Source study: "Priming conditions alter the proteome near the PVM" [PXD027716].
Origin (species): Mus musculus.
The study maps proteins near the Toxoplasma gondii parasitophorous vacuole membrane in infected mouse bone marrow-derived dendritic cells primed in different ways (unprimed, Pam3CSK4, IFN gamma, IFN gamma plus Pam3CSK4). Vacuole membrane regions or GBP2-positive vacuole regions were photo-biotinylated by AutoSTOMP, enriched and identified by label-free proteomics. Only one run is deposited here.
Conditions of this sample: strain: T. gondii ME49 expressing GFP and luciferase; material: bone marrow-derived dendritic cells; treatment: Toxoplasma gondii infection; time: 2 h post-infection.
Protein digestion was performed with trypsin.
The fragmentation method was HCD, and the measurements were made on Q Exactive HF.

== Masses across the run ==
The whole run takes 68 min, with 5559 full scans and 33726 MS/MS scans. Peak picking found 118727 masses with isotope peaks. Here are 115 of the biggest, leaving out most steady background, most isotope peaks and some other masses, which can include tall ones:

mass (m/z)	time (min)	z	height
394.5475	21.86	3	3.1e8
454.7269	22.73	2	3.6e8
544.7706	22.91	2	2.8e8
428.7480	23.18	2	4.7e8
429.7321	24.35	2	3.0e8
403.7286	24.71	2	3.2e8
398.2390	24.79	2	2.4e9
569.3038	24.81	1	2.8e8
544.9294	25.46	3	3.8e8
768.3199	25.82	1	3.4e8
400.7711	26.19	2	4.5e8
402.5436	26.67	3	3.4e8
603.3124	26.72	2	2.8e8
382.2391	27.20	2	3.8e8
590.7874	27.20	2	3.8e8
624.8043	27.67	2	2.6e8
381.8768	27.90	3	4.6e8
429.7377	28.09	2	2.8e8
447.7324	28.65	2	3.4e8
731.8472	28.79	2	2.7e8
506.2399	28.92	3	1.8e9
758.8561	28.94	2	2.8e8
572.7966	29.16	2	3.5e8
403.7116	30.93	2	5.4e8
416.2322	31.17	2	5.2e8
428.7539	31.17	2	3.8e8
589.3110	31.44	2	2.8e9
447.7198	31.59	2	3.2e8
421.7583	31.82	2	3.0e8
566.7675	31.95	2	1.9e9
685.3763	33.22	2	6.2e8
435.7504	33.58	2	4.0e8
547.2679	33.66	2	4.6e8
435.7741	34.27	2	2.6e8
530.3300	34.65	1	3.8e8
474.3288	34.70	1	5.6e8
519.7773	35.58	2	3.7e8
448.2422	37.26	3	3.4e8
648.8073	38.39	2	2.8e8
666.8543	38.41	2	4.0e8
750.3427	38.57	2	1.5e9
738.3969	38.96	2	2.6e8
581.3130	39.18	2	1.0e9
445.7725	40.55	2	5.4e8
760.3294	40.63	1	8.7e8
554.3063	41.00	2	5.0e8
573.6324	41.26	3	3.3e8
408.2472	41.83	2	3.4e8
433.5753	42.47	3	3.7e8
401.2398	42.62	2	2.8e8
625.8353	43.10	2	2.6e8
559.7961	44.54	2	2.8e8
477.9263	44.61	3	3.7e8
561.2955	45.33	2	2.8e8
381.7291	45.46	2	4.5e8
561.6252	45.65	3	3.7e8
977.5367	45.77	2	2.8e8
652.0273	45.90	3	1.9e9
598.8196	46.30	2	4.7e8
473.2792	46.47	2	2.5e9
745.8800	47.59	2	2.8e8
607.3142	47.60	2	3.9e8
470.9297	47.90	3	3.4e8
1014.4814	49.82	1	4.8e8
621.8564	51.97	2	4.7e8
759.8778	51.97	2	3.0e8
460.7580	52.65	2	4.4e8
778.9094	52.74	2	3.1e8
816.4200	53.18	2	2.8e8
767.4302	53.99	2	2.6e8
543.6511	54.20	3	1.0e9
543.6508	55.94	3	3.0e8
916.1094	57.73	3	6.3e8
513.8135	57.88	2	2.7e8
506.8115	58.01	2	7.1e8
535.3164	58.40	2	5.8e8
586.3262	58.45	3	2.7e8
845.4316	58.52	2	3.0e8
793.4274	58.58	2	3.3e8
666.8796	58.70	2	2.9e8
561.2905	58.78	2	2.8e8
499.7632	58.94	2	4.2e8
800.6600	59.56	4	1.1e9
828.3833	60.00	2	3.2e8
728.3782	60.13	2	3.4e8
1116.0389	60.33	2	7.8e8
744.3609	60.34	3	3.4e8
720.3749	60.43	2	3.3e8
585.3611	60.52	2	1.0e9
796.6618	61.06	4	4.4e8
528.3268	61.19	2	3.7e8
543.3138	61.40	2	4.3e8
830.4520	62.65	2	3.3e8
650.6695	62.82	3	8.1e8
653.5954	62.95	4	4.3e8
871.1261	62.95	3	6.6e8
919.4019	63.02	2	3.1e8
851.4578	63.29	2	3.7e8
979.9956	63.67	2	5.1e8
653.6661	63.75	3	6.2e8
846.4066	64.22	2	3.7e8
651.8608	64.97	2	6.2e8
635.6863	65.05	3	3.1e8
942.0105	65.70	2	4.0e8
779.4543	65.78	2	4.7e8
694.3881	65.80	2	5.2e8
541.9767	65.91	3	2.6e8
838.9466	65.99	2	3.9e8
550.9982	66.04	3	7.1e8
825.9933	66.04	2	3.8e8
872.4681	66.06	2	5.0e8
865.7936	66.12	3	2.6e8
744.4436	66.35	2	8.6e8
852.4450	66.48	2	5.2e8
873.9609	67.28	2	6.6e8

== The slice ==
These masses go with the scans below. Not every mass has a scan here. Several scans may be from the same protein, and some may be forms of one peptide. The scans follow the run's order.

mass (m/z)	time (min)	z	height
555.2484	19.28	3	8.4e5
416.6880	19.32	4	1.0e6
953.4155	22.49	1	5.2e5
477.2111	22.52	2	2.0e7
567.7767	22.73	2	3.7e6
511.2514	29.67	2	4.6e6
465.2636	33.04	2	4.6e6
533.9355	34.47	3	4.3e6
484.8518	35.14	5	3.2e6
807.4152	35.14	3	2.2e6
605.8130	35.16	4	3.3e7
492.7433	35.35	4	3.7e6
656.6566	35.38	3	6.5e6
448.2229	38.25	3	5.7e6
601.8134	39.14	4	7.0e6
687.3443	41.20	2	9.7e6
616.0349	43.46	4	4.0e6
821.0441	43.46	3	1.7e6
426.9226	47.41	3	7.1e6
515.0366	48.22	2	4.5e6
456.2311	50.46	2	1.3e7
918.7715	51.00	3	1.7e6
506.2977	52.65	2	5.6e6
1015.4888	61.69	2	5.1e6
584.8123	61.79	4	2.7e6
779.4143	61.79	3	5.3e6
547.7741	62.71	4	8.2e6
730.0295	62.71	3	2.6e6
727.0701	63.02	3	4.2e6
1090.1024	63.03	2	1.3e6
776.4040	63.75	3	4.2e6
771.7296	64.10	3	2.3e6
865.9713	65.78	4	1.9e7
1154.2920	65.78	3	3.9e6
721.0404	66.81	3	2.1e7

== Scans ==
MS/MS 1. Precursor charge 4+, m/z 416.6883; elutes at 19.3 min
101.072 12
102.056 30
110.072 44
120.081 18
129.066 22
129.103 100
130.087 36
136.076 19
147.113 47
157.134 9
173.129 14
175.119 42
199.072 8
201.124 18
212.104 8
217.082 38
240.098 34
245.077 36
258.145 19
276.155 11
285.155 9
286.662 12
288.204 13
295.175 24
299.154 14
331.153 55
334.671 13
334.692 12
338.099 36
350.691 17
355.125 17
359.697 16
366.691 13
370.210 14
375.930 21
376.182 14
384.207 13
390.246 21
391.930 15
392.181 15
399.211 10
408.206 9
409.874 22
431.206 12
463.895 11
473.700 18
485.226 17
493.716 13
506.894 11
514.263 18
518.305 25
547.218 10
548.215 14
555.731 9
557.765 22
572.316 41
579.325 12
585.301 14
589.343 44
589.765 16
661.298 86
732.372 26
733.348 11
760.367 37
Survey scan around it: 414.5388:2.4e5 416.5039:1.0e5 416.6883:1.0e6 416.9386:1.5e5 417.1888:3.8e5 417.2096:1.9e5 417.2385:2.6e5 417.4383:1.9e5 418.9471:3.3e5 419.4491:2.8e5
Sequence: EQDIKDHDM[+15.9949]M[+15.9949]LEK (0.90)
From: a variant or close relative of Guanylate-binding protein 6 (Gbp6, A0A0G2JDV3)
Labelled peaks: 129.103 is y1-H2O, 147.113 is y1, 110.072 is imm(H), 130.087 is y1-NH3, 240.098 is b2-H2O, 102.056 is a1, 557.765 is y9-CH4SO^2, 258.145 is y2-H2O, 355.125 is b3-H2O, 589.765 is y9^2, 431.206 is y10^3, 101.072 is imm(Q), 276.155 is y2, 555.731 is b9-H2O^2

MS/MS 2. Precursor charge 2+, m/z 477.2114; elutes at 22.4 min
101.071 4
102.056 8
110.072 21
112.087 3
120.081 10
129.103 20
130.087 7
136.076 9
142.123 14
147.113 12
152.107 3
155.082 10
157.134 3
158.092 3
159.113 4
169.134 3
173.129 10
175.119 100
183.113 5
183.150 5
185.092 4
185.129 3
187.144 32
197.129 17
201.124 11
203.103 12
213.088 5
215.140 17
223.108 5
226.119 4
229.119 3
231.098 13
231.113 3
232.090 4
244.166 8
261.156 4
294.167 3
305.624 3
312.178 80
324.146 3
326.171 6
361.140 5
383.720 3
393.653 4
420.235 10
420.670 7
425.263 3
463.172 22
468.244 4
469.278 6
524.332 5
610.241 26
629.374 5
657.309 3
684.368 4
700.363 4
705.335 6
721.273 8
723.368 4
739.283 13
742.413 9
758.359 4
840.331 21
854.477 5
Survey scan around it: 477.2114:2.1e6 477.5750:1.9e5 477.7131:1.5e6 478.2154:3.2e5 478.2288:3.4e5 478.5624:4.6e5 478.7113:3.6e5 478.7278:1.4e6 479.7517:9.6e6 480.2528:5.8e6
Sequence: ITEFC[+47.9847]HR (0.90)
From: Protein disulfide-isomerase (P4hb, P09103)
Labelled peaks: 175.119 is y1, 312.178 is y2, 187.144 is a2, 610.241 is y4, 463.172 is y3, 110.072 is imm(H), 840.331 is y6, 215.140 is b2, 197.129 is b2-H2O, 739.283 is y5, 231.098 is int(TE), 203.103 is int(TE-CO), 120.081 is imm(F), 721.273 is y5-H2O, 102.056 is imm(E), 420.670 is y6^2, 326.171 is b3-H2O, 213.088 is int(TE-H2O), 361.140 is y5-H2O^2, 305.624 is y4^2, 158.092 is y1-NH3, 112.087 is imm(R-NH3), 294.167 is y2-H2O

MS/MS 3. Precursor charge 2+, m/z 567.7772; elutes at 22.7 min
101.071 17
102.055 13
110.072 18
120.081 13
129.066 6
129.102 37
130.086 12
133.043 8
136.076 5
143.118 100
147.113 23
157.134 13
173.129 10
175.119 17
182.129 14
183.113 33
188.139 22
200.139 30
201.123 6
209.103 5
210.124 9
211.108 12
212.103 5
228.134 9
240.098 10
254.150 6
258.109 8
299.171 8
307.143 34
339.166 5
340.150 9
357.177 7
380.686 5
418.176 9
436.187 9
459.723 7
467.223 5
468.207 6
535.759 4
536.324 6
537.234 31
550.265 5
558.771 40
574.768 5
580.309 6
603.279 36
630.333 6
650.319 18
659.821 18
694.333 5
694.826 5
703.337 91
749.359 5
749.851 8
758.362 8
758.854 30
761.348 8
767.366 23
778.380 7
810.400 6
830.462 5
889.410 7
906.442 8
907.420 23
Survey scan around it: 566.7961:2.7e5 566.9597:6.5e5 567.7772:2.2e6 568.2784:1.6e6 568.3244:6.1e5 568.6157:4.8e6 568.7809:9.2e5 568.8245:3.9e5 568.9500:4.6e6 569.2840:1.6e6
Sequence: QVEQLTEC[+57.0215]K (0.99)
From: Gamma-parvin (Parvg, Q9ERD8)
Labelled peaks: 558.771 is parent-H2O^2, 129.102 is y1-H2O, 307.143 is y2, 537.234 is y4, 200.139 is a2, 907.420 is y7, 147.113 is y1, 650.319 is y5, 101.071 is a1, 102.055 is imm(E), 211.108 is b2-NH3, 130.086 is y1-NH3, 228.134 is b2, 340.150 is b3-NH3, 418.176 is y3-H2O, 436.187 is y3, 210.124 is b2-H2O, 761.348 is y6-NH3, 133.043 is imm(C(cam)), 889.410 is y7-H2O, 357.177 is b3, 778.380 is y6, 810.400 is b7-H2O, 468.207 is b4-NH3, 580.309 is b5-H2O, 339.166 is b3-H2O, 467.223 is b4-H2O, 380.686 is y6-H2O^2

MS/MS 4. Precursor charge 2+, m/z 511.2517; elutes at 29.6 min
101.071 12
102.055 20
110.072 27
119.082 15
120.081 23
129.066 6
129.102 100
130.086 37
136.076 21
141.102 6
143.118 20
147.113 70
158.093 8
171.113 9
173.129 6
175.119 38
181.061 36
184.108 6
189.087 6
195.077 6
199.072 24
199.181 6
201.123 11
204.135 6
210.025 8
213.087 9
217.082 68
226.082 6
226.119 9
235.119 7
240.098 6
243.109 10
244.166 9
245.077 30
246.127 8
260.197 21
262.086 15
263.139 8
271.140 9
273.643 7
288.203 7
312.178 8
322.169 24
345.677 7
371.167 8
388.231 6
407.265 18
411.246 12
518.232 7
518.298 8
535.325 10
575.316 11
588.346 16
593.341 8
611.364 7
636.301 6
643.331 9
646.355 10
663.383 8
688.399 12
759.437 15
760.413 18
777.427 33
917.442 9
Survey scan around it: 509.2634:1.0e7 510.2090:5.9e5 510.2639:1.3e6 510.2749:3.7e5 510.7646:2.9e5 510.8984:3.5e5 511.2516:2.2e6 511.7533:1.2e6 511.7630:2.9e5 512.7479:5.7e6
Sequence: DENQQFLK (0.99)
From: Guanylate-binding protein 6 (Gbp6, A0A0G2JDV3) (or a close relative)
Labelled peaks: 129.102 is y1-H2O, 147.113 is y1, 217.082 is a2, 130.086 is y1-NH3, 777.427 is y6, 245.077 is b2, 120.081 is imm(F), 260.197 is y2, 102.055 is imm(E), 407.265 is y3, 101.071 is imm(Q), 535.325 is y4, 646.355 is y5-NH3, 518.298 is y4-NH3, 371.167 is int(NQQ), 663.383 is y5

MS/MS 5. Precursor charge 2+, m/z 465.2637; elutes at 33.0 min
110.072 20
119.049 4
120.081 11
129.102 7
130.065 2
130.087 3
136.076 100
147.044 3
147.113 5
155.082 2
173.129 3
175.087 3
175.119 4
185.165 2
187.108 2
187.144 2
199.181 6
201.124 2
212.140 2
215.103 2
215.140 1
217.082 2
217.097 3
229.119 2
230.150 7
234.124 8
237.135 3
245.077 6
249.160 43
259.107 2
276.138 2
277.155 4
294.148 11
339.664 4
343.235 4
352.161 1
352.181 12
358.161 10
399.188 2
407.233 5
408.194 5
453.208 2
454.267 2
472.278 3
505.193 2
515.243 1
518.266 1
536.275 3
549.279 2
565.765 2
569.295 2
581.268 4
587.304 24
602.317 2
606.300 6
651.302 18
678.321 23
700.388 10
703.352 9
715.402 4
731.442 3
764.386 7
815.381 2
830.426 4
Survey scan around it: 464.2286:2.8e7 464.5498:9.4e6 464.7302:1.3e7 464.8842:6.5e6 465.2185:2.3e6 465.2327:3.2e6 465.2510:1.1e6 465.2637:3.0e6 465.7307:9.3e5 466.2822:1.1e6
Sequence: LIPGYNPR (0.95)
From: a variant or close relative of Guanylate-binding protein 6 (Gbp6, A0A0G2JDV3)
Labelled peaks: 136.076 is imm(Y), 352.181 is y6^2, 703.352 is y6, 606.300 is y5, 199.181 is a2, 175.119 is y1, 549.279 is y4
Further peaks fit a co-eluting peptide: YLDELM[+15.9949]K (2+, m/z 464.23): 147.113 is y1, 277.155 is b2, 294.148 is y2, 407.233 is y3, 536.275 is y4, 651.302 is y5, 764.386 is y6

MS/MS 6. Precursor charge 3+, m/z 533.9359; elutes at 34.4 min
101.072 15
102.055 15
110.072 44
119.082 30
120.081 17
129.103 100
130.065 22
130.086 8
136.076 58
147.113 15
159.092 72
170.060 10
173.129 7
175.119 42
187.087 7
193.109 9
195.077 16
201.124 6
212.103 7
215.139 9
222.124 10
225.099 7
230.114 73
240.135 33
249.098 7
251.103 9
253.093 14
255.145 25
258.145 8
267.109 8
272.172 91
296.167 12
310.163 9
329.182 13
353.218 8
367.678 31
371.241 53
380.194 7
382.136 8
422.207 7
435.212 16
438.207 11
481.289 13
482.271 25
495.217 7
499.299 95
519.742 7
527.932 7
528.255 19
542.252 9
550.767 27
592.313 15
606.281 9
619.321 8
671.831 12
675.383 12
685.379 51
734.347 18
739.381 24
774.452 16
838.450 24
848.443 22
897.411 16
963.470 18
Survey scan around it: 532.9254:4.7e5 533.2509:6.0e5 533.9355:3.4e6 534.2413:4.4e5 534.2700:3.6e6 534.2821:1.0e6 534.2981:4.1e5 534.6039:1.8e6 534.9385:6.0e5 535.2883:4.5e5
Sequence: EKIEHDYWQVPR (0.99)
From: Guanylate-binding protein 6 (Gbp6, A0A0G2JDV3) (or a close relative)
Labelled peaks: 499.299 is y4, 272.172 is y2, 159.092 is imm(W), 136.076 is imm(Y), 371.241 is y3, 685.379 is y5, 110.072 is imm(H), 175.119 is y1, 240.135 is b2-H2O, 367.678 is b6-H2O^2, 550.767 is y8^2, 482.271 is y4-NH3, 255.145 is y2-NH3, 848.443 is y6, 528.255 is parent-NH3^3, 734.347 is b6-H2O, 963.470 is y7, 897.411 is b7-H2O, 102.055 is a1, 101.072 is imm(Q), 253.093 is int(HD), 481.289 is y4-H2O, 671.831 is y10^2, 310.163 is b5-H2O^2, 542.252 is b8-H2O^2, 606.281 is b9-H2O^2, 619.321 is b5-H2O, 267.109 is int(EH), 353.218 is b3-H2O, 258.145 is b2, 382.136 is int(EHD), 249.098 is int(EH-H2O), 380.194 is int(IEH), 495.217 is int(IEHD), 527.932 is parent-H2O^3, 225.099 is int(HD-CO)
Further peaks fit a co-eluting peptide: TQVFGLM[+15.9949]QK (2+, m/z 534.28): 147.113 is y1, 230.114 is b2, 329.182 is b3, 422.207 is y3, 592.313 is y5, 739.381 is y6, 838.450 is y7

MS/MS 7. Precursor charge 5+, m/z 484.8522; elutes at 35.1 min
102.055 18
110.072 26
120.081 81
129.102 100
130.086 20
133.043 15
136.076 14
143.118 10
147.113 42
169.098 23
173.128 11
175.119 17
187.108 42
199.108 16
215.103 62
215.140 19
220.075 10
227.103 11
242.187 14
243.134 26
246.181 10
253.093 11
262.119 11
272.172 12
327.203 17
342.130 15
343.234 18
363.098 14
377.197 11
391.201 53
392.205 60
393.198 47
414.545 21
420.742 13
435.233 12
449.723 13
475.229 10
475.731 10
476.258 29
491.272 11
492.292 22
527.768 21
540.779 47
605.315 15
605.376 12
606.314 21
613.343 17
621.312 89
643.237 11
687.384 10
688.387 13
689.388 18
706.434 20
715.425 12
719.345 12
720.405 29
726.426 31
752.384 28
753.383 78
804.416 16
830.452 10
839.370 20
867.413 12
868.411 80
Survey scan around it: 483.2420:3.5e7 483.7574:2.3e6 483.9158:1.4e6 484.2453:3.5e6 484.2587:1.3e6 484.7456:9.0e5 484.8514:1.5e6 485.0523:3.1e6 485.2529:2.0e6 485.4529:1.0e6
Sequence: IKPHLM[+15.9949]SQEVPEDWDKQPVK (0.90)
From: Protein disulfide-isomerase (P4hb, P09103)
Labelled peaks: 129.102 is y1-H2O, 621.312 is y10^2, 540.779 is b9^2, 147.113 is y1, 476.258 is b8^2, 110.072 is imm(H), 414.545 is y10^3, 130.086 is y1-NH3, 102.055 is imm(E), 343.234 is y3, 242.187 is b2, 246.181 is y2
Further peaks fit a co-eluting peptide: C[+57.0215]SDIVFAR (2+, m/z 484.24): 175.119 is y1, 363.098 is b3, 492.292 is y4, 605.376 is y5, 720.405 is y6

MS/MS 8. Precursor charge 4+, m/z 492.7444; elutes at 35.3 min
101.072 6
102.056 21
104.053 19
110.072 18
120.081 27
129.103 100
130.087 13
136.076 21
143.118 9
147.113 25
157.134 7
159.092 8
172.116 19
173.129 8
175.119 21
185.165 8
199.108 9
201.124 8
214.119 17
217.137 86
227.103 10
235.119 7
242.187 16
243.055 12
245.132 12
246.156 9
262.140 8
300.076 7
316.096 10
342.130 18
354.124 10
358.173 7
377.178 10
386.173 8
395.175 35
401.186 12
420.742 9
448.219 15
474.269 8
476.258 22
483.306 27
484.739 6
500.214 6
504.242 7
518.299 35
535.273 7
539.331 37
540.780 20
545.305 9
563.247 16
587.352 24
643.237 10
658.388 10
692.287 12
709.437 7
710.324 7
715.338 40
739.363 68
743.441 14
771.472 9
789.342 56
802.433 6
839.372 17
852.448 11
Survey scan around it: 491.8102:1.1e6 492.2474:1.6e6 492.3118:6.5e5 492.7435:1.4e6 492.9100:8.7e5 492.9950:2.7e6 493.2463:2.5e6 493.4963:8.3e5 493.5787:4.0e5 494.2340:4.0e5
Relative to scan 7, the neutral mass is about 452.28 Da lighter. Shared peaks include scan 7's b2, b8^2, b9^2 and y1. Moved by the same mass, divided by the ion's charge: that scan's y10^2 to 395.175 (y6^2 here).
Sequence: IKPHLM[+15.9949]SQEVPEDWDK (0.99)
From: Protein disulfide-isomerase (P4hb, P09103)
Labelled peaks: 129.103 is y1-H2O, 789.342 is y6, 395.175 is y6^2, 147.113 is y1, 476.258 is b8^2, 102.056 is imm(E), 540.780 is b9^2, 104.053 is imm(M), 342.130 is int(PED), 110.072 is imm(H), 242.187 is b2, 563.247 is y4, 448.219 is y3, 130.087 is y1-NH3, 692.287 is y5, 643.237 is int(PEDWD), 386.173 is y6-H2O^2, 262.140 is y2, 159.092 is imm(W), 101.072 is imm(Q)

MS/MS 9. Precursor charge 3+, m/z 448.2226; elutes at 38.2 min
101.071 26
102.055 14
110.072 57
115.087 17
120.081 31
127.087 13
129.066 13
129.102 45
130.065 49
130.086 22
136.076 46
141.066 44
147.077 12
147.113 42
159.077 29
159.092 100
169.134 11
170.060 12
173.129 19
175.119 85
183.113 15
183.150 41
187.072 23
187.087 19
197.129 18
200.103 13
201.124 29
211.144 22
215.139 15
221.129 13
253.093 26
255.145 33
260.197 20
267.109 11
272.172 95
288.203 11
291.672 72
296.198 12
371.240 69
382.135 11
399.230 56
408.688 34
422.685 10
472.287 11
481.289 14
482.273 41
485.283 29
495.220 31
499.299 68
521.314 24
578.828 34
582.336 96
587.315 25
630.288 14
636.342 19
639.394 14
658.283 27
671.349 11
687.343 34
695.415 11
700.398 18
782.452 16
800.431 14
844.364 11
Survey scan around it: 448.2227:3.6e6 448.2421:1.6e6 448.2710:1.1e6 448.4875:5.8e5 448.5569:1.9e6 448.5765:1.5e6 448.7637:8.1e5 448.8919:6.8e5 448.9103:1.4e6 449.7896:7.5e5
Against scan 6, this peptide measures about 257.14 Da lighter. Shared peaks include scan 6's y1, y2, y3 and y4.
Sequence: IEHDYWQVPR (0.99)
From: Guanylate-binding protein 6 (Gbp6, A0A0G2JDV3) (or a close relative)
Labelled peaks: 159.092 is imm(W), 272.172 is y2, 175.119 is y1, 371.240 is y3, 499.299 is y4, 110.072 is imm(H), 136.076 is imm(Y), 482.273 is y4-NH3, 255.145 is y2-NH3, 495.220 is b4, 658.283 is b5, 101.071 is imm(Q), 215.139 is a2, 102.055 is imm(E), 630.288 is a5, 481.289 is y4-H2O, 844.364 is b6, 382.135 is int(EHD), 422.685 is b6^2

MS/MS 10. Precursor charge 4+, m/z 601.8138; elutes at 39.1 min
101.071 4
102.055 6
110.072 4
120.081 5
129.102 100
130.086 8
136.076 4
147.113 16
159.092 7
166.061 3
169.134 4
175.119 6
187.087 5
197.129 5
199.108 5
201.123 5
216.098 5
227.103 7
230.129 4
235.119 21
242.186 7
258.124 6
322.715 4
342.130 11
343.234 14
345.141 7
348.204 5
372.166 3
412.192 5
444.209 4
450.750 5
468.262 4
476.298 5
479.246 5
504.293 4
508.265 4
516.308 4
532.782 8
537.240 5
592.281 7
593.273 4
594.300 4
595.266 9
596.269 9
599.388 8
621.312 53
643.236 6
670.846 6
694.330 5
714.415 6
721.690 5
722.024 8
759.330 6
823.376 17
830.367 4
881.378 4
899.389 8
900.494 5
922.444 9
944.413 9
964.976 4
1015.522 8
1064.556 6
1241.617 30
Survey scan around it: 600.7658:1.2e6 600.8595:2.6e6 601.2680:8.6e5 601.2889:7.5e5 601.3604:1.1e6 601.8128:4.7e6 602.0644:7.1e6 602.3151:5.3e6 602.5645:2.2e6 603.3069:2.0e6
Compared with scan 7, this peptide measures about 16.00 Da lighter. Recurring here: that scan's b2, y1, y3 and y10^2. Shifted by that mass, divided by the ion's charge: scan 7's b8^2 to 468.262, b9^2 to 532.782.
Sequence: IKPHLMSQEVPEDWDKQPVK (0.99)
From: Protein disulfide-isomerase (P4hb, P09103)
Labelled peaks: 129.102 is y1-H2O, 621.312 is y10^2, 1241.617 is y10, 147.113 is y1, 343.234 is y3, 342.130 is int(PED), 532.782 is b9^2, 722.024 is y18^3+i, 1015.522 is y8, 599.388 is y5, 130.086 is y1-NH3, 242.186 is b2, 345.141 is int(SQE), 159.092 is imm(W), 102.055 is imm(E), 670.846 is y11^2, 1064.556 is b9, 643.236 is int(PEDWD), 714.415 is y6, 721.690 is y18^3, 900.494 is y7, 694.330 is int(PHLMSQ), 476.298 is b4, 348.204 is int(PHL), 450.750 is y7^2, 479.246 is int(PHLM), 101.071 is imm(Q), 964.976 is y16^2, 110.072 is imm(H), 468.262 is b8^2, 508.265 is y8^2, 444.209 is int(SQEV)

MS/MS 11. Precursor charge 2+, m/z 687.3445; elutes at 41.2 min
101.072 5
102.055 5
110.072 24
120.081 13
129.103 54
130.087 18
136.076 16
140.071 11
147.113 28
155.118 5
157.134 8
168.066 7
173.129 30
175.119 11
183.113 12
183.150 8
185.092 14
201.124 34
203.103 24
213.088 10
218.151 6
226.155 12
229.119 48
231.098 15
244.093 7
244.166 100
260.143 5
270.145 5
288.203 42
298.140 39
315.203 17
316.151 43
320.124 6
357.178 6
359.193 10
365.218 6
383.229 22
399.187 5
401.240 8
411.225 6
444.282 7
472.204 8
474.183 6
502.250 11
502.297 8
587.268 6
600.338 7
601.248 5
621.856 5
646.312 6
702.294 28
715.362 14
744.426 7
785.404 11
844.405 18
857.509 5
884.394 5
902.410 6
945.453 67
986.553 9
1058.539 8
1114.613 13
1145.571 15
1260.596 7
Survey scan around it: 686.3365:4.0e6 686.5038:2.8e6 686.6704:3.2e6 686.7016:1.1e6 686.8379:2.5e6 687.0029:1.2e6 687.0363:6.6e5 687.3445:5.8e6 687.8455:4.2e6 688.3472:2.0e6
Sequence: LDSITEDQLDPK (0.99)
From: Guanylate-binding protein 6 (Gbp6, A0A0G2JDV3)
Labelled peaks: 244.166 is y2, 945.453 is y8, 129.103 is y1-H2O, 229.119 is b2, 316.151 is b3, 298.140 is b3-H2O, 201.124 is a2, 147.113 is y1, 203.103 is int(TE-CO), 130.087 is y1-NH3, 844.405 is y7, 231.098 is int(TE), 1145.571 is y10, 715.362 is y6, 185.092 is int(DP-CO), 226.155 is y2-H2O, 359.193 is y3, 213.088 is int(DP), 472.204 is int(DQLD), 1058.539 is y9, 600.338 is y5, 1260.596 is y11, 244.093 is int(DQ), 474.183 is int(TEDQ), 902.410 is b8, 357.178 is int(DQL), 411.225 is b4-H2O, 101.072 is imm(Q), 102.055 is imm(E), 884.394 is b8-H2O

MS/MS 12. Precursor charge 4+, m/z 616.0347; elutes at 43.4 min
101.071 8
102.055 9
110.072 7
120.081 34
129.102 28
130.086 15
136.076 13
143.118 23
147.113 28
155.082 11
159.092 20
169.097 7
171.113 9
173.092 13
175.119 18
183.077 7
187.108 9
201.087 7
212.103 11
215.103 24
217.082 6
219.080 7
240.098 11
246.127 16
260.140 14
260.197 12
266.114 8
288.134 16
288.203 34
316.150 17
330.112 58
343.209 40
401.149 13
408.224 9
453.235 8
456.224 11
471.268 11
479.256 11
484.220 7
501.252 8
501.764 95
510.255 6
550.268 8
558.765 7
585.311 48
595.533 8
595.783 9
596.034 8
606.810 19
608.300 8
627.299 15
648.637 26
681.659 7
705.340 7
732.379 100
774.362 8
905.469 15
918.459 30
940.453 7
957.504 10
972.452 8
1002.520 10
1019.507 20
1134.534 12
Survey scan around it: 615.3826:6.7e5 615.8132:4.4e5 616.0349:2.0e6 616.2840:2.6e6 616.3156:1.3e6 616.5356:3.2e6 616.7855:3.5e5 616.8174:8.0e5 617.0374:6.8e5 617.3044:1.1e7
Sequence: EAM[+15.9949]AVFM[+15.9949]EHSFKDENQQFLK (0.90)
From: Guanylate-binding protein 6 (Gbp6, A0A0G2JDV3) (or a close relative)
Labelled peaks: 330.112 is b3-H2O, 120.081 is imm(F), 147.113 is y1, 129.102 is y1-H2O, 648.637 is y15^3, 130.086 is y1-NH3, 401.149 is b4-H2O, 173.092 is a2, 260.197 is y2, 102.055 is a1, 972.452 is y15^2, 101.071 is imm(Q), 110.072 is imm(H), 681.659 is y16^3, 183.077 is b2-H2O, 705.340 is y17^3, 940.453 is y15-CH4SO^2, 201.087 is b2

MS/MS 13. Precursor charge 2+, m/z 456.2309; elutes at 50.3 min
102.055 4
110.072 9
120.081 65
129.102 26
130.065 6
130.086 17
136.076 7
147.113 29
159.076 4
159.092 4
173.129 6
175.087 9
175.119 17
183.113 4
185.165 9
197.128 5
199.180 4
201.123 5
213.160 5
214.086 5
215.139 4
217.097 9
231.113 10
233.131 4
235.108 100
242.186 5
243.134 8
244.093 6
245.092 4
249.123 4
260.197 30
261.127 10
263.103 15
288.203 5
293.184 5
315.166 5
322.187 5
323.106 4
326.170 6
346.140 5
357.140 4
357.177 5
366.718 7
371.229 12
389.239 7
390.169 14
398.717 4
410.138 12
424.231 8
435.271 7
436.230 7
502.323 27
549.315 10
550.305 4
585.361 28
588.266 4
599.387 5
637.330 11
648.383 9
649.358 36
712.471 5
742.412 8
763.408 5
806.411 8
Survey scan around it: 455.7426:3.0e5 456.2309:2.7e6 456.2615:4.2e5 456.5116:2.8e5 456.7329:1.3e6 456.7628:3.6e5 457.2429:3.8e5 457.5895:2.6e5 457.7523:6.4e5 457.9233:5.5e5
Sequence: DFM[+15.9949]LELK (0.99)
From: Guanylate-binding protein 6 (Gbp6, A0A0G2JDV3) (or a close relative)
Labelled peaks: 235.108 is a2, 120.081 is imm(F), 649.358 is y5, 260.197 is y2, 147.113 is y1, 585.361 is y5-CH4SO, 502.323 is y4, 129.102 is y1-H2O, 130.086 is y1-NH3, 263.103 is b2, 390.169 is int(M[+15.9949]LE), 371.229 is y3-H2O, 410.138 is b3, 261.127 is int(M[+15.9949]L), 243.134 is int(LE), 424.231 is parent-CH4SO^2, 389.239 is y3, 366.718 is y6-CH4SO^2, 242.186 is y2-H2O, 346.140 is b3-CH4SO, 245.092 is b2-H2O, 398.717 is y6^2, 215.139 is int(LE-CO), 233.131 is int(M[+15.9949]L-CO), 102.055 is imm(E), 588.266 is b5-CH4SO

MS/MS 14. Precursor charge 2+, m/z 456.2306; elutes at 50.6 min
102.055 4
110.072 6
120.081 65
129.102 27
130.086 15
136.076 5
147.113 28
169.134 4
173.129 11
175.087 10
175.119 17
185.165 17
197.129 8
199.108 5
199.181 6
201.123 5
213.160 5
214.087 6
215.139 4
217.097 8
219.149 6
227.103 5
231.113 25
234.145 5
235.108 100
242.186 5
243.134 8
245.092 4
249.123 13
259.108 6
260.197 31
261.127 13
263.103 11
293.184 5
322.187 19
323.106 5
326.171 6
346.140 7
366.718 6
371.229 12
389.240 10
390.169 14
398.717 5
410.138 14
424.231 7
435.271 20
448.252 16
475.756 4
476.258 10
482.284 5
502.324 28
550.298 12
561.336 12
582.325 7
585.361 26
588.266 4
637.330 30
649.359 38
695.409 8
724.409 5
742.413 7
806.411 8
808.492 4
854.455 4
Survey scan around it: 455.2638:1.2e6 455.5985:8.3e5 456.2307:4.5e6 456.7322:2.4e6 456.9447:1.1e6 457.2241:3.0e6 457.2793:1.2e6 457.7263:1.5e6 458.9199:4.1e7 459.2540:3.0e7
Same precursor as scan 13 and at about the same time. Recurring here: scan 13's b2, b3, y1, y2, y3, y4, y5 and y6^2.
Sequence: DFM[+15.9949]LELK (0.99)
From: Guanylate-binding protein 6 (Gbp6, A0A0G2JDV3) (or a close relative)
Labelled peaks: 235.108 is a2, 120.081 is imm(F), 649.359 is y5, 260.197 is y2, 147.113 is y1, 502.324 is y4, 129.102 is y1-H2O, 585.361 is y5-CH4SO, 130.086 is y1-NH3, 390.169 is int(M[+15.9949]LE), 410.138 is b3, 261.127 is int(M[+15.9949]L), 371.229 is y3-H2O, 263.103 is b2, 389.240 is y3, 243.134 is int(LE), 424.231 is parent-CH4SO^2, 346.140 is b3-CH4SO, 366.718 is y6-CH4SO^2, 242.186 is y2-H2O, 398.717 is y6^2, 245.092 is b2-H2O, 215.139 is int(LE-CO), 102.055 is imm(E), 588.266 is b5-CH4SO
Further peaks fit a co-eluting peptide: KPIQDLLLSSVR (3+, m/z 456.95): 175.119 is y1, 448.252 is y4, 561.336 is y5, 582.325 is b5, 695.409 is b6, 808.492 is b7

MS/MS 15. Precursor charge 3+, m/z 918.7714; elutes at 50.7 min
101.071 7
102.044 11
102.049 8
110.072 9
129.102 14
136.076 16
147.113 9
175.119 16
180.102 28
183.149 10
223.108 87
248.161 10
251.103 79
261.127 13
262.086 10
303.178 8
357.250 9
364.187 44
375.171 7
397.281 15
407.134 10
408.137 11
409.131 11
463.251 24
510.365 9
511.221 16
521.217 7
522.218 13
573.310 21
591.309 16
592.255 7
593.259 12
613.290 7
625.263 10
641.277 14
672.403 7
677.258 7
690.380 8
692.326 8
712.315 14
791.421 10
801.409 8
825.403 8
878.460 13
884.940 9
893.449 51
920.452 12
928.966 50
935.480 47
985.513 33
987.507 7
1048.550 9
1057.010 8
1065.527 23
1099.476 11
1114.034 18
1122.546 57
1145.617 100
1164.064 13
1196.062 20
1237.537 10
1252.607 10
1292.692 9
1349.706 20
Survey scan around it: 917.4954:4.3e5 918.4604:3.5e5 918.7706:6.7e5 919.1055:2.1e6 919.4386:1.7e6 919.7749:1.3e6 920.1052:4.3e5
Sequence: SYLM[+15.9949]NC[+57.0215]LAGQNHGFPLGSTVQSQTK (0.99)
From: Guanylate-binding protein 6 (Gbp6, A0A0G2JDV3)
Labelled peaks: 1145.617 is y11, 223.108 is a2, 251.103 is b2, 1122.546 is y21^2, 893.449 is y17^2, 928.966 is y18^2, 935.480 is y9, 364.187 is b3, 985.513 is y19^2, 180.102 is y3-NH3^2, 463.251 is y4, 1065.527 is y20^2, 573.310 is y11^2, 1349.706 is y13, 1196.062 is y22^2, 1114.034 is y21-NH3^2, 591.309 is y5, 511.221 is b4, 136.076 is imm(Y), 129.102 is y1-H2O, 878.460 is y8, 1164.064 is y22-CH4SO^2, 261.127 is int(LM[+15.9949]), 920.452 is y18-NH3^2, 791.421 is y7, 625.263 is b5, 1252.607 is y23^2, 248.161 is y2, 262.086 is int(M[+15.9949]N), 147.113 is y1, 1292.692 is y12, 884.940 is y17-NH3^2, 110.072 is imm(H), 1057.010 is y20-NH3^2, 690.380 is y6, 101.071 is imm(Q), 375.171 is int(LM[+15.9949]N)

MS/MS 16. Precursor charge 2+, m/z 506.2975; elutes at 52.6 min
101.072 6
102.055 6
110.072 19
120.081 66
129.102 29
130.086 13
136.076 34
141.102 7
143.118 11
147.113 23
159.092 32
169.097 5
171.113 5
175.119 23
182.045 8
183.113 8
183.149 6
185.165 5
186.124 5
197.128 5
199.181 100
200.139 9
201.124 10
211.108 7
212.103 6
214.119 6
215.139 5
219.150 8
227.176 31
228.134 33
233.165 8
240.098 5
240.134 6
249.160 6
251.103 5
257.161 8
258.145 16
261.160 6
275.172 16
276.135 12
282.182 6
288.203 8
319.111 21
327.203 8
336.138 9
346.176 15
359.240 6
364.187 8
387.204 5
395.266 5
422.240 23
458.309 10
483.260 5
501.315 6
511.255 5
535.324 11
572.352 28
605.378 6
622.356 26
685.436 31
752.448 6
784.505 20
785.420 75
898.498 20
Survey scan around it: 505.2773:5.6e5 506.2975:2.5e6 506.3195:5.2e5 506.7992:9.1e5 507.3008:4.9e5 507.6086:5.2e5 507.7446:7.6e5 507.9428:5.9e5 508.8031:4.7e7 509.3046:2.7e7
Sequence: ILYSLFQK (0.99)
From: Gamma-parvin (Parvg, Q9ERD8)
Labelled peaks: 199.181 is a2, 785.420 is y6, 120.081 is imm(F), 136.076 is imm(Y), 227.176 is b2, 129.102 is y1-H2O, 622.356 is y5, 147.113 is y1, 422.240 is y3, 898.498 is y7, 258.145 is y2-NH3, 275.172 is y2, 346.176 is int(LYS-H2O), 130.086 is y1-NH3, 276.135 is int(FQ), 535.324 is y4, 201.124 is int(SL), 257.161 is y2-H2O, 183.113 is int(SL-H2O), 364.187 is int(LYS), 233.165 is int(LF-CO), 101.072 is imm(Q), 261.160 is int(LF), 251.103 is int(YS), 511.255 is int(YSLF)
Further peaks fit a co-eluting peptide: LNVLANVIR (2+, m/z 506.32): 175.119 is y1, 228.134 is b2, 288.203 is y2, 327.203 is b3, 501.315 is y4, 572.352 is y5, 685.436 is y6, 784.505 is y7

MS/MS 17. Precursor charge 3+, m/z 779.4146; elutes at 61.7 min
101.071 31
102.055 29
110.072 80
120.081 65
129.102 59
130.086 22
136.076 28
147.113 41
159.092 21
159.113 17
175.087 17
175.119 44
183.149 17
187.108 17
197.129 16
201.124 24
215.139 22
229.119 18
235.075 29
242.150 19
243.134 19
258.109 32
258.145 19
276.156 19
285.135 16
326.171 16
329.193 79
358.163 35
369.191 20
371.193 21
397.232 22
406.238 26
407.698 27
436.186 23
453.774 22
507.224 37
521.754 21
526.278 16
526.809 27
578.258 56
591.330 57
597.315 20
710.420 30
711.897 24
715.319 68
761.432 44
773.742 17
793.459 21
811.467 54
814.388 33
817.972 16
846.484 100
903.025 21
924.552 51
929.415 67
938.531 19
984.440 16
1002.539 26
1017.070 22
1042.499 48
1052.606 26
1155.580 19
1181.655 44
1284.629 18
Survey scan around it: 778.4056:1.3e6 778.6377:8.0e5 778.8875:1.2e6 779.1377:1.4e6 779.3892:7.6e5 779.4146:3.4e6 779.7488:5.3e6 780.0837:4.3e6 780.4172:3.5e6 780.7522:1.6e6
Sequence: LRLPTETLQELLDVHAAC[+57.0215]EK (0.99)
From: Guanylate-binding protein 6 (Gbp6, A0A0G2JDV3)
Labelled peaks: 110.072 is imm(H), 715.319 is y6, 929.415 is y8, 129.102 is y1-H2O, 591.330 is b10^2, 578.258 is y5, 811.467 is b7, 924.552 is b8, 1042.499 is y9, 1181.655 is b10, 147.113 is y1, 507.224 is y4, 358.163 is y6^2, 814.388 is y7, 258.109 is int(QE), 101.071 is imm(Q), 710.420 is b6, 102.055 is imm(E), 407.698 is y7^2, 526.809 is b9^2, 406.238 is b7^2, 1052.606 is b9, 201.124 is int(LD-CO), 436.186 is y3, 453.774 is b8-H2O^2, 215.139 is int(TL), 130.086 is y1-NH3, 397.232 is b7-H2O^2, 793.459 is b7-H2O, 371.193 is int(LQE), 521.754 is y9^2, 1155.580 is y10, 242.150 is int(LQ), 258.145 is y2-H2O, 276.156 is y2, 243.134 is int(EL), 229.119 is int(LD), 1284.629 is y11, 773.742 is parent-NH3^3, 197.129 is int(TL-H2O)

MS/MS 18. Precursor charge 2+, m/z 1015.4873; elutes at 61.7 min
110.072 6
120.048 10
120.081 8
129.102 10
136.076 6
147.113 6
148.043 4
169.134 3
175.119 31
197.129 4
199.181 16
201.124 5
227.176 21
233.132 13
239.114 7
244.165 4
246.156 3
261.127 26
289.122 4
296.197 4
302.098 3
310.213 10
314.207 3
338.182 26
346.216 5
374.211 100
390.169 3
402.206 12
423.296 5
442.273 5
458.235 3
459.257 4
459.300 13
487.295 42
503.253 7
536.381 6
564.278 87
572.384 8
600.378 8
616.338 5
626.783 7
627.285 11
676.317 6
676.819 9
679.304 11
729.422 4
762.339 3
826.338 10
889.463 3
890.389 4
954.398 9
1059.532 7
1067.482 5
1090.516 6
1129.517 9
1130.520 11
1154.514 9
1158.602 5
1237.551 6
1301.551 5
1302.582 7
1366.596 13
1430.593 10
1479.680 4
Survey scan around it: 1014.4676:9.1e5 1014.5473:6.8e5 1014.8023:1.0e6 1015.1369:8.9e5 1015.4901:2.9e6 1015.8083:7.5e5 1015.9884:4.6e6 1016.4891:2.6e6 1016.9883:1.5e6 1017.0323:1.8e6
Sequence: LLM[+15.9949]LIEM[+31.9898]SLQMDPEYR (0.55); else LLM[+15.9949]LIEMSLQM[+31.9898]DPEYR (0.30)
The site of the modification is ambiguous.
From: Vesicle-fusing ATPase (Nsf, P46460)
Labelled peaks for the first candidate: 374.211 is b3, 564.278 is y4, 487.295 is b4, 175.119 is y1, 261.127 is int(LM[+15.9949]), 338.182 is y2, 227.176 is b2, 199.181 is a2, 233.132 is int(LM[+15.9949]-CO), 459.300 is a4, 679.304 is y5, 1430.593 is y11, 310.213 is b3-CH4SO, 600.378 is b5, 572.384 is a5, 503.253 is int(M[+15.9949]LIE), 136.076 is imm(Y), 536.381 is b5-CH4SO, 423.296 is b4-CH4SO, 201.124 is int(SL), 1301.551 is y10, 346.216 is a3, 729.422 is b6, 390.169 is int(PEY)

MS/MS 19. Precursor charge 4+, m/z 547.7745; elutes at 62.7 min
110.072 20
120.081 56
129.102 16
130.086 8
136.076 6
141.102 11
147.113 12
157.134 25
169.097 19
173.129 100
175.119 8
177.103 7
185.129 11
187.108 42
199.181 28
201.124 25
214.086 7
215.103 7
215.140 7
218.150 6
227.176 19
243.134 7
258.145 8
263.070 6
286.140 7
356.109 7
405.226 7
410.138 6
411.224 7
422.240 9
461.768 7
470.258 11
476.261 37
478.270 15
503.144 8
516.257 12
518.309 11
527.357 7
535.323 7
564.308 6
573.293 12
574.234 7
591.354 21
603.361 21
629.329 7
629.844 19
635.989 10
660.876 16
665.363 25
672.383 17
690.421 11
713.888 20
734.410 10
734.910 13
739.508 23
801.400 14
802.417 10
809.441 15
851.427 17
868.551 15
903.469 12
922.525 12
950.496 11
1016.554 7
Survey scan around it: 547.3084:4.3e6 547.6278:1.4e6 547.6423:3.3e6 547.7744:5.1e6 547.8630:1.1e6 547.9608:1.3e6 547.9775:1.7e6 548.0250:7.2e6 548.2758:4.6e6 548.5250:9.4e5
Sequence: SLEEDM[+15.9949]FDGLILHHLFQK (0.99)
From: Gamma-parvin (Parvg, Q9ERD8)
Labelled peaks: 173.129 is a2, 120.081 is imm(F), 201.124 is b2, 603.361 is y10^2, 110.072 is imm(H), 672.383 is y5, 660.876 is y11^2, 129.102 is y1-H2O, 809.441 is y6, 734.910 is y12^2+i, 922.525 is y7, 147.113 is y1, 518.309 is y8^2, 734.410 is y12^2, 422.240 is y3, 258.145 is y2-NH3, 130.086 is y1-NH3, 405.226 is y6^2, 574.234 is b5, 461.768 is y7^2, 286.140 is int(DGL), 535.323 is y4, 410.138 is int(DM[+15.9949]F)

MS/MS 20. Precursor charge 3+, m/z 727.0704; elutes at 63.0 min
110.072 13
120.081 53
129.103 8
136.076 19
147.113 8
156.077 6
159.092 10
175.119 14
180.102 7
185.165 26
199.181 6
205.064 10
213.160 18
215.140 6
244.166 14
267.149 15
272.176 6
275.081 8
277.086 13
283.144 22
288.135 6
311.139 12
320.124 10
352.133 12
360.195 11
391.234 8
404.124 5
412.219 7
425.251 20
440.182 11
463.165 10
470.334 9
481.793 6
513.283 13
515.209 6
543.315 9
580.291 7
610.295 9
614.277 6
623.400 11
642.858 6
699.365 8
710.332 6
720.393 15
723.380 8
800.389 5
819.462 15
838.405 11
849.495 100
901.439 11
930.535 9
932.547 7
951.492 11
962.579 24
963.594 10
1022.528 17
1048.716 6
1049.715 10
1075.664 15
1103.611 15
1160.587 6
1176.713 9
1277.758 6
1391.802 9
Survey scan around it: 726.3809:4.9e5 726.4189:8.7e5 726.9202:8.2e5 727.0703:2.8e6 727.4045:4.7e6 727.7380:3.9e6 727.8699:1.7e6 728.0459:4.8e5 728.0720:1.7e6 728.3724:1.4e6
Sequence: VLM[+15.9949]EWINTTLLPEHIVVR (0.99)
From: Gamma-parvin (Parvg, Q9ERD8)
Labelled peaks: 849.495 is y7, 185.165 is a2, 962.579 is y8, 425.251 is y7^2, 213.160 is b2, 1075.664 is y9, 175.119 is y1, 110.072 is imm(H), 360.195 is b3, 623.400 is y5, 463.165 is int(M[+15.9949]EW), 159.092 is imm(W), 1176.713 is y10, 1391.802 is y12, 481.793 is y8^2, 1277.758 is y11
Further peaks fit a co-eluting peptide: GDFIALDLGGSSFR (2+, m/z 727.87): 320.124 is b3, 610.295 is y6, 723.380 is y7, 838.405 is y8, 951.492 is y9, 1022.528 is y10

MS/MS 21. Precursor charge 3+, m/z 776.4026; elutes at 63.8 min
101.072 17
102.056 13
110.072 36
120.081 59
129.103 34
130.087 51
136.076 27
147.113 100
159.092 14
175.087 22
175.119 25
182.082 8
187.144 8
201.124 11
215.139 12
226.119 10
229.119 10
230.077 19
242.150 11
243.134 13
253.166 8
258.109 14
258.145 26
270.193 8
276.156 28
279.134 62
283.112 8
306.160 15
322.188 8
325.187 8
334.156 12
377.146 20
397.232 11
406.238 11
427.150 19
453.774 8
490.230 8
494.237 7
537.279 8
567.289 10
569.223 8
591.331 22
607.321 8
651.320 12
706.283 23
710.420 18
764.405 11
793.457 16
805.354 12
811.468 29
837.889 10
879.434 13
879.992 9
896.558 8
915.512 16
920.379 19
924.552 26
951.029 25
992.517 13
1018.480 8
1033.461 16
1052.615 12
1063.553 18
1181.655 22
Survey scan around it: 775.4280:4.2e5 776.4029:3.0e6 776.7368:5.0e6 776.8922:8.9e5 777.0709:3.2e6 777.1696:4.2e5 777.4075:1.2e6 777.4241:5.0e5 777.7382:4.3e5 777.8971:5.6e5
Relative to scan 17, this peptide measures about 9.04 Da lighter. The peaks in common include that scan's b7, b7^2, b8, b9, b10, b10^2, y1 and y2. Shifted by that mass: that scan's y3 to 427.150, y5 to 569.223, y6 to 706.283, y7 to 805.354, y8 to 920.379.
Sequence: LRLPTETLQELLDVHAAC[+47.9847]EK (0.90)
From: Guanylate-binding protein 6 (Gbp6, A0A0G2JDV3)
Labelled peaks: 147.113 is y1, 130.087 is y1-NH3, 110.072 is imm(H), 129.103 is y1-H2O, 811.468 is b7, 276.156 is y2, 258.145 is y2-H2O, 924.552 is b8, 951.029 is b17^2, 706.283 is y6, 1181.655 is b10, 591.331 is b10^2, 920.379 is y8, 427.150 is y3, 710.420 is b6, 101.072 is imm(Q), 793.457 is b7-H2O, 915.512 is b16^2, 1033.461 is y9, 258.109 is int(QE), 102.056 is imm(E), 243.134 is int(EL), 215.139 is int(TL), 805.354 is y7, 1052.615 is b9, 201.124 is int(LD-CO), 406.238 is b7^2, 242.150 is int(LQ), 397.232 is b7-H2O^2, 229.119 is int(LD), 879.992 is b15^2, 453.774 is b8-H2O^2, 270.193 is b2, 896.558 is a8, 253.166 is b2-NH3, 569.223 is y5, 187.144 is int(TL-CO)

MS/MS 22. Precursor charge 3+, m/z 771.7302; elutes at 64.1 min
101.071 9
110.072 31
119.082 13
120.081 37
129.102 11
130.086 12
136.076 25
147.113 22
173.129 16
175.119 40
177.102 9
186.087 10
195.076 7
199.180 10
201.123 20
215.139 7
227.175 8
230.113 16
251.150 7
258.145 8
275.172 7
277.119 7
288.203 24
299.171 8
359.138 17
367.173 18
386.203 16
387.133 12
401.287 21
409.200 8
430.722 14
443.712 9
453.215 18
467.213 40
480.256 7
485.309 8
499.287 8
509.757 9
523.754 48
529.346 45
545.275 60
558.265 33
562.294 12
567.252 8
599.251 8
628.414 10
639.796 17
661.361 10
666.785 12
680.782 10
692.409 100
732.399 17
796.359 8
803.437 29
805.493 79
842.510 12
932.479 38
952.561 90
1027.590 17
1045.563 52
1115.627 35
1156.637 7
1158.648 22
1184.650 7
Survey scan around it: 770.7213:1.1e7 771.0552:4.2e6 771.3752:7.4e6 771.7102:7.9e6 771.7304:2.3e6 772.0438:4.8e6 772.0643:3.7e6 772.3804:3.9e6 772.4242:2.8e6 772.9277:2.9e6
Sequence: LRLPTDTLQELLDVHAAC[+47.9847]EK (0.20); else MGVGGVGSGPGPGPGPGTPSGPALQPK (0.10)
The fragments do not clearly separate these candidates.
From: a variant or close relative of Guanylate-binding protein 6 (Gbp6, A0A0G2JDV3), if the peptide is right
Labelled peaks for the first candidate: 110.072 is imm(H), 147.113 is y1, 130.086 is y1-NH3, 129.102 is y1-H2O, 101.071 is imm(Q), 258.145 is y2-H2O

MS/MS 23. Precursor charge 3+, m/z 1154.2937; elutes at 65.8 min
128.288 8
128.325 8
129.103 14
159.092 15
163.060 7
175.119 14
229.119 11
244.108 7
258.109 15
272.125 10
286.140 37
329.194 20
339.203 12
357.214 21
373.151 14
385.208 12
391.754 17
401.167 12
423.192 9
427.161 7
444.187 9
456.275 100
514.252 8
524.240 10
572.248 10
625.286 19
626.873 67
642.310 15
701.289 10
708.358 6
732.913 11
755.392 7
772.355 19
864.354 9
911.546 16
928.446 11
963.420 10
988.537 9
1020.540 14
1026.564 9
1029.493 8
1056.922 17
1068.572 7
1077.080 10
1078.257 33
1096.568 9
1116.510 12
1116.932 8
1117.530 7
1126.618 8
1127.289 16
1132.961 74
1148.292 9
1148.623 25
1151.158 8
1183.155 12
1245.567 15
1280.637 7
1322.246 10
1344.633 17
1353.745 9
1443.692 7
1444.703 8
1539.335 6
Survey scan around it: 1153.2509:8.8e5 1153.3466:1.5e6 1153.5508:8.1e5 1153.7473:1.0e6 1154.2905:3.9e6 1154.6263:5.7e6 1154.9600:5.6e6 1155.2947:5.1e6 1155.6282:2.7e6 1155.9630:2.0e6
Sequence: IDGVEQLNNILVIGM[+15.9949]TNRPDLIDEALLRPGR (0.99)
From: Vesicle-fusing ATPase (Nsf, P46460)
Labelled peaks: 456.275 is y8^2, 1132.961 is parent-CH4SO^3, 626.873 is y11^2, 286.140 is b3, 1078.257 is y29^3, 1148.623 is parent-NH3^3, 357.214 is a4, 329.194 is y3, 625.286 is b6-NH3, 391.754 is y7^2, 911.546 is y8, 642.310 is b6, 258.109 is int(EQ), 1020.540 is y18^2, 175.119 is y1, 1183.155 is y21^2, 385.208 is b4, 401.167 is int(DGVE), 229.119 is b2, 732.913 is y13^2, 1077.080 is y19^2, 272.125 is int(DGV), 1148.292 is parent-H2O^3, 988.537 is y18-CH4SO^2, 1026.564 is y9, 1353.745 is y24^2, 1096.568 is b10, 1126.618 is y20^2, 514.252 is b5, 1151.158 is y21-CH4SO^2, 755.392 is b7, 1068.572 is y19-NH3^2

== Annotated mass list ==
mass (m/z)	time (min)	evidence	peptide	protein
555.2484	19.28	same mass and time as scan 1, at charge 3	EQDIKDHDM[+15.9949]M[+15.9949]LEK	a variant or close relative of Gbp6
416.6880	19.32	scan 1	EQDIKDHDM[+15.9949]M[+15.9949]LEK	a variant or close relative of Gbp6
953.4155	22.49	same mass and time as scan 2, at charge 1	ITEFC[+47.9847]HR	P4hb
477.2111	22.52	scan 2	ITEFC[+47.9847]HR	P4hb
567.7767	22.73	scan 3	QVEQLTEC[+57.0215]K	Parvg
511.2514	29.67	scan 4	DENQQFLK	Gbp6 (or a close relative)
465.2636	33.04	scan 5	LIPGYNPR	a variant or close relative of Gbp6
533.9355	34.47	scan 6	EKIEHDYWQVPR	Gbp6 (or a close relative)
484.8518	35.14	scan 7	IKPHLM[+15.9949]SQEVPEDWDKQPVK	P4hb
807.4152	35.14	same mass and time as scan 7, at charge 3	IKPHLM[+15.9949]SQEVPEDWDKQPVK	P4hb
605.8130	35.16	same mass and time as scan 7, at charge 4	IKPHLM[+15.9949]SQEVPEDWDKQPVK	P4hb
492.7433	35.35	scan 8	IKPHLM[+15.9949]SQEVPEDWDK	P4hb
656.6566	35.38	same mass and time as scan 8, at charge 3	IKPHLM[+15.9949]SQEVPEDWDK	P4hb
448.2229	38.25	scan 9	IEHDYWQVPR	Gbp6 (or a close relative)
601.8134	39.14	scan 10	IKPHLMSQEVPEDWDKQPVK	P4hb
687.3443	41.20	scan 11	LDSITEDQLDPK	Gbp6
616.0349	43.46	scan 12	EAM[+15.9949]AVFM[+15.9949]EHSFKDENQQFLK	Gbp6 (or a close relative)
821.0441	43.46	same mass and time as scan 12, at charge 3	EAM[+15.9949]AVFM[+15.9949]EHSFKDENQQFLK	Gbp6 (or a close relative)
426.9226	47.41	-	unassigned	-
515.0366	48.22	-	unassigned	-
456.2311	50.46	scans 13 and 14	DFM[+15.9949]LELK	Gbp6 (or a close relative)
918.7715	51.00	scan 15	SYLM[+15.9949]NC[+57.0215]LAGQNHGFPLGSTVQSQTK	Gbp6
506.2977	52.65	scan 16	ILYSLFQK	Parvg
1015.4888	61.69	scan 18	LLM[+15.9949]LIEM[+31.9898]SLQMDPEYR (site uncertain)	Nsf
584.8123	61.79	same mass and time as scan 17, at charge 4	LRLPTETLQELLDVHAAC[+57.0215]EK	Gbp6
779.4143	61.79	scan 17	LRLPTETLQELLDVHAAC[+57.0215]EK	Gbp6
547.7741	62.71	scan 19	SLEEDM[+15.9949]FDGLILHHLFQK	Parvg
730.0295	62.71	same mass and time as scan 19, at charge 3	SLEEDM[+15.9949]FDGLILHHLFQK	Parvg
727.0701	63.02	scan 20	VLM[+15.9949]EWINTTLLPEHIVVR	Parvg
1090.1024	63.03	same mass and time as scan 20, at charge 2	VLM[+15.9949]EWINTTLLPEHIVVR	Parvg
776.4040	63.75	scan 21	LRLPTETLQELLDVHAAC[+47.9847]EK	Gbp6
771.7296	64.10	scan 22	LRLPTDTLQELLDVHAAC[+47.9847]EK (only a guess)	a variant or close relative of Gbp6, if the peptide is right
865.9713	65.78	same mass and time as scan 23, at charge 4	IDGVEQLNNILVIGM[+15.9949]TNRPDLIDEALLRPGR	Nsf
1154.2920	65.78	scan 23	IDGVEQLNNILVIGM[+15.9949]TNRPDLIDEALLRPGR	Nsf
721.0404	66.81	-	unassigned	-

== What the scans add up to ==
- Scans 1, 4, 5, 6, 9, 11, 12, 13, 14, 15, 17 and 21: 10 peptides of Guanylate-binding protein 6 (Gbp6, A0A0G2JDV3) or of its close relatives. Scan 22 may belong here too.
- Scans 2, 7, 8 and 10: 3 peptides of Protein disulfide-isomerase (P4hb, P09103). These scans cover residues 341-347 and 353-372 of its 509 residues.
- Scans 3, 16, 19 and 20: 4 peptides of Gamma-parvin (Parvg, Q9ERD8). These scans cover residues 49-84, 179-187 and 308-315 of its 331 residues.
- Scans 18 and 23: 2 peptides of Vesicle-fusing ATPase (Nsf, P46460). These scans cover residues 358-388 and 710-725 of its 744 residues.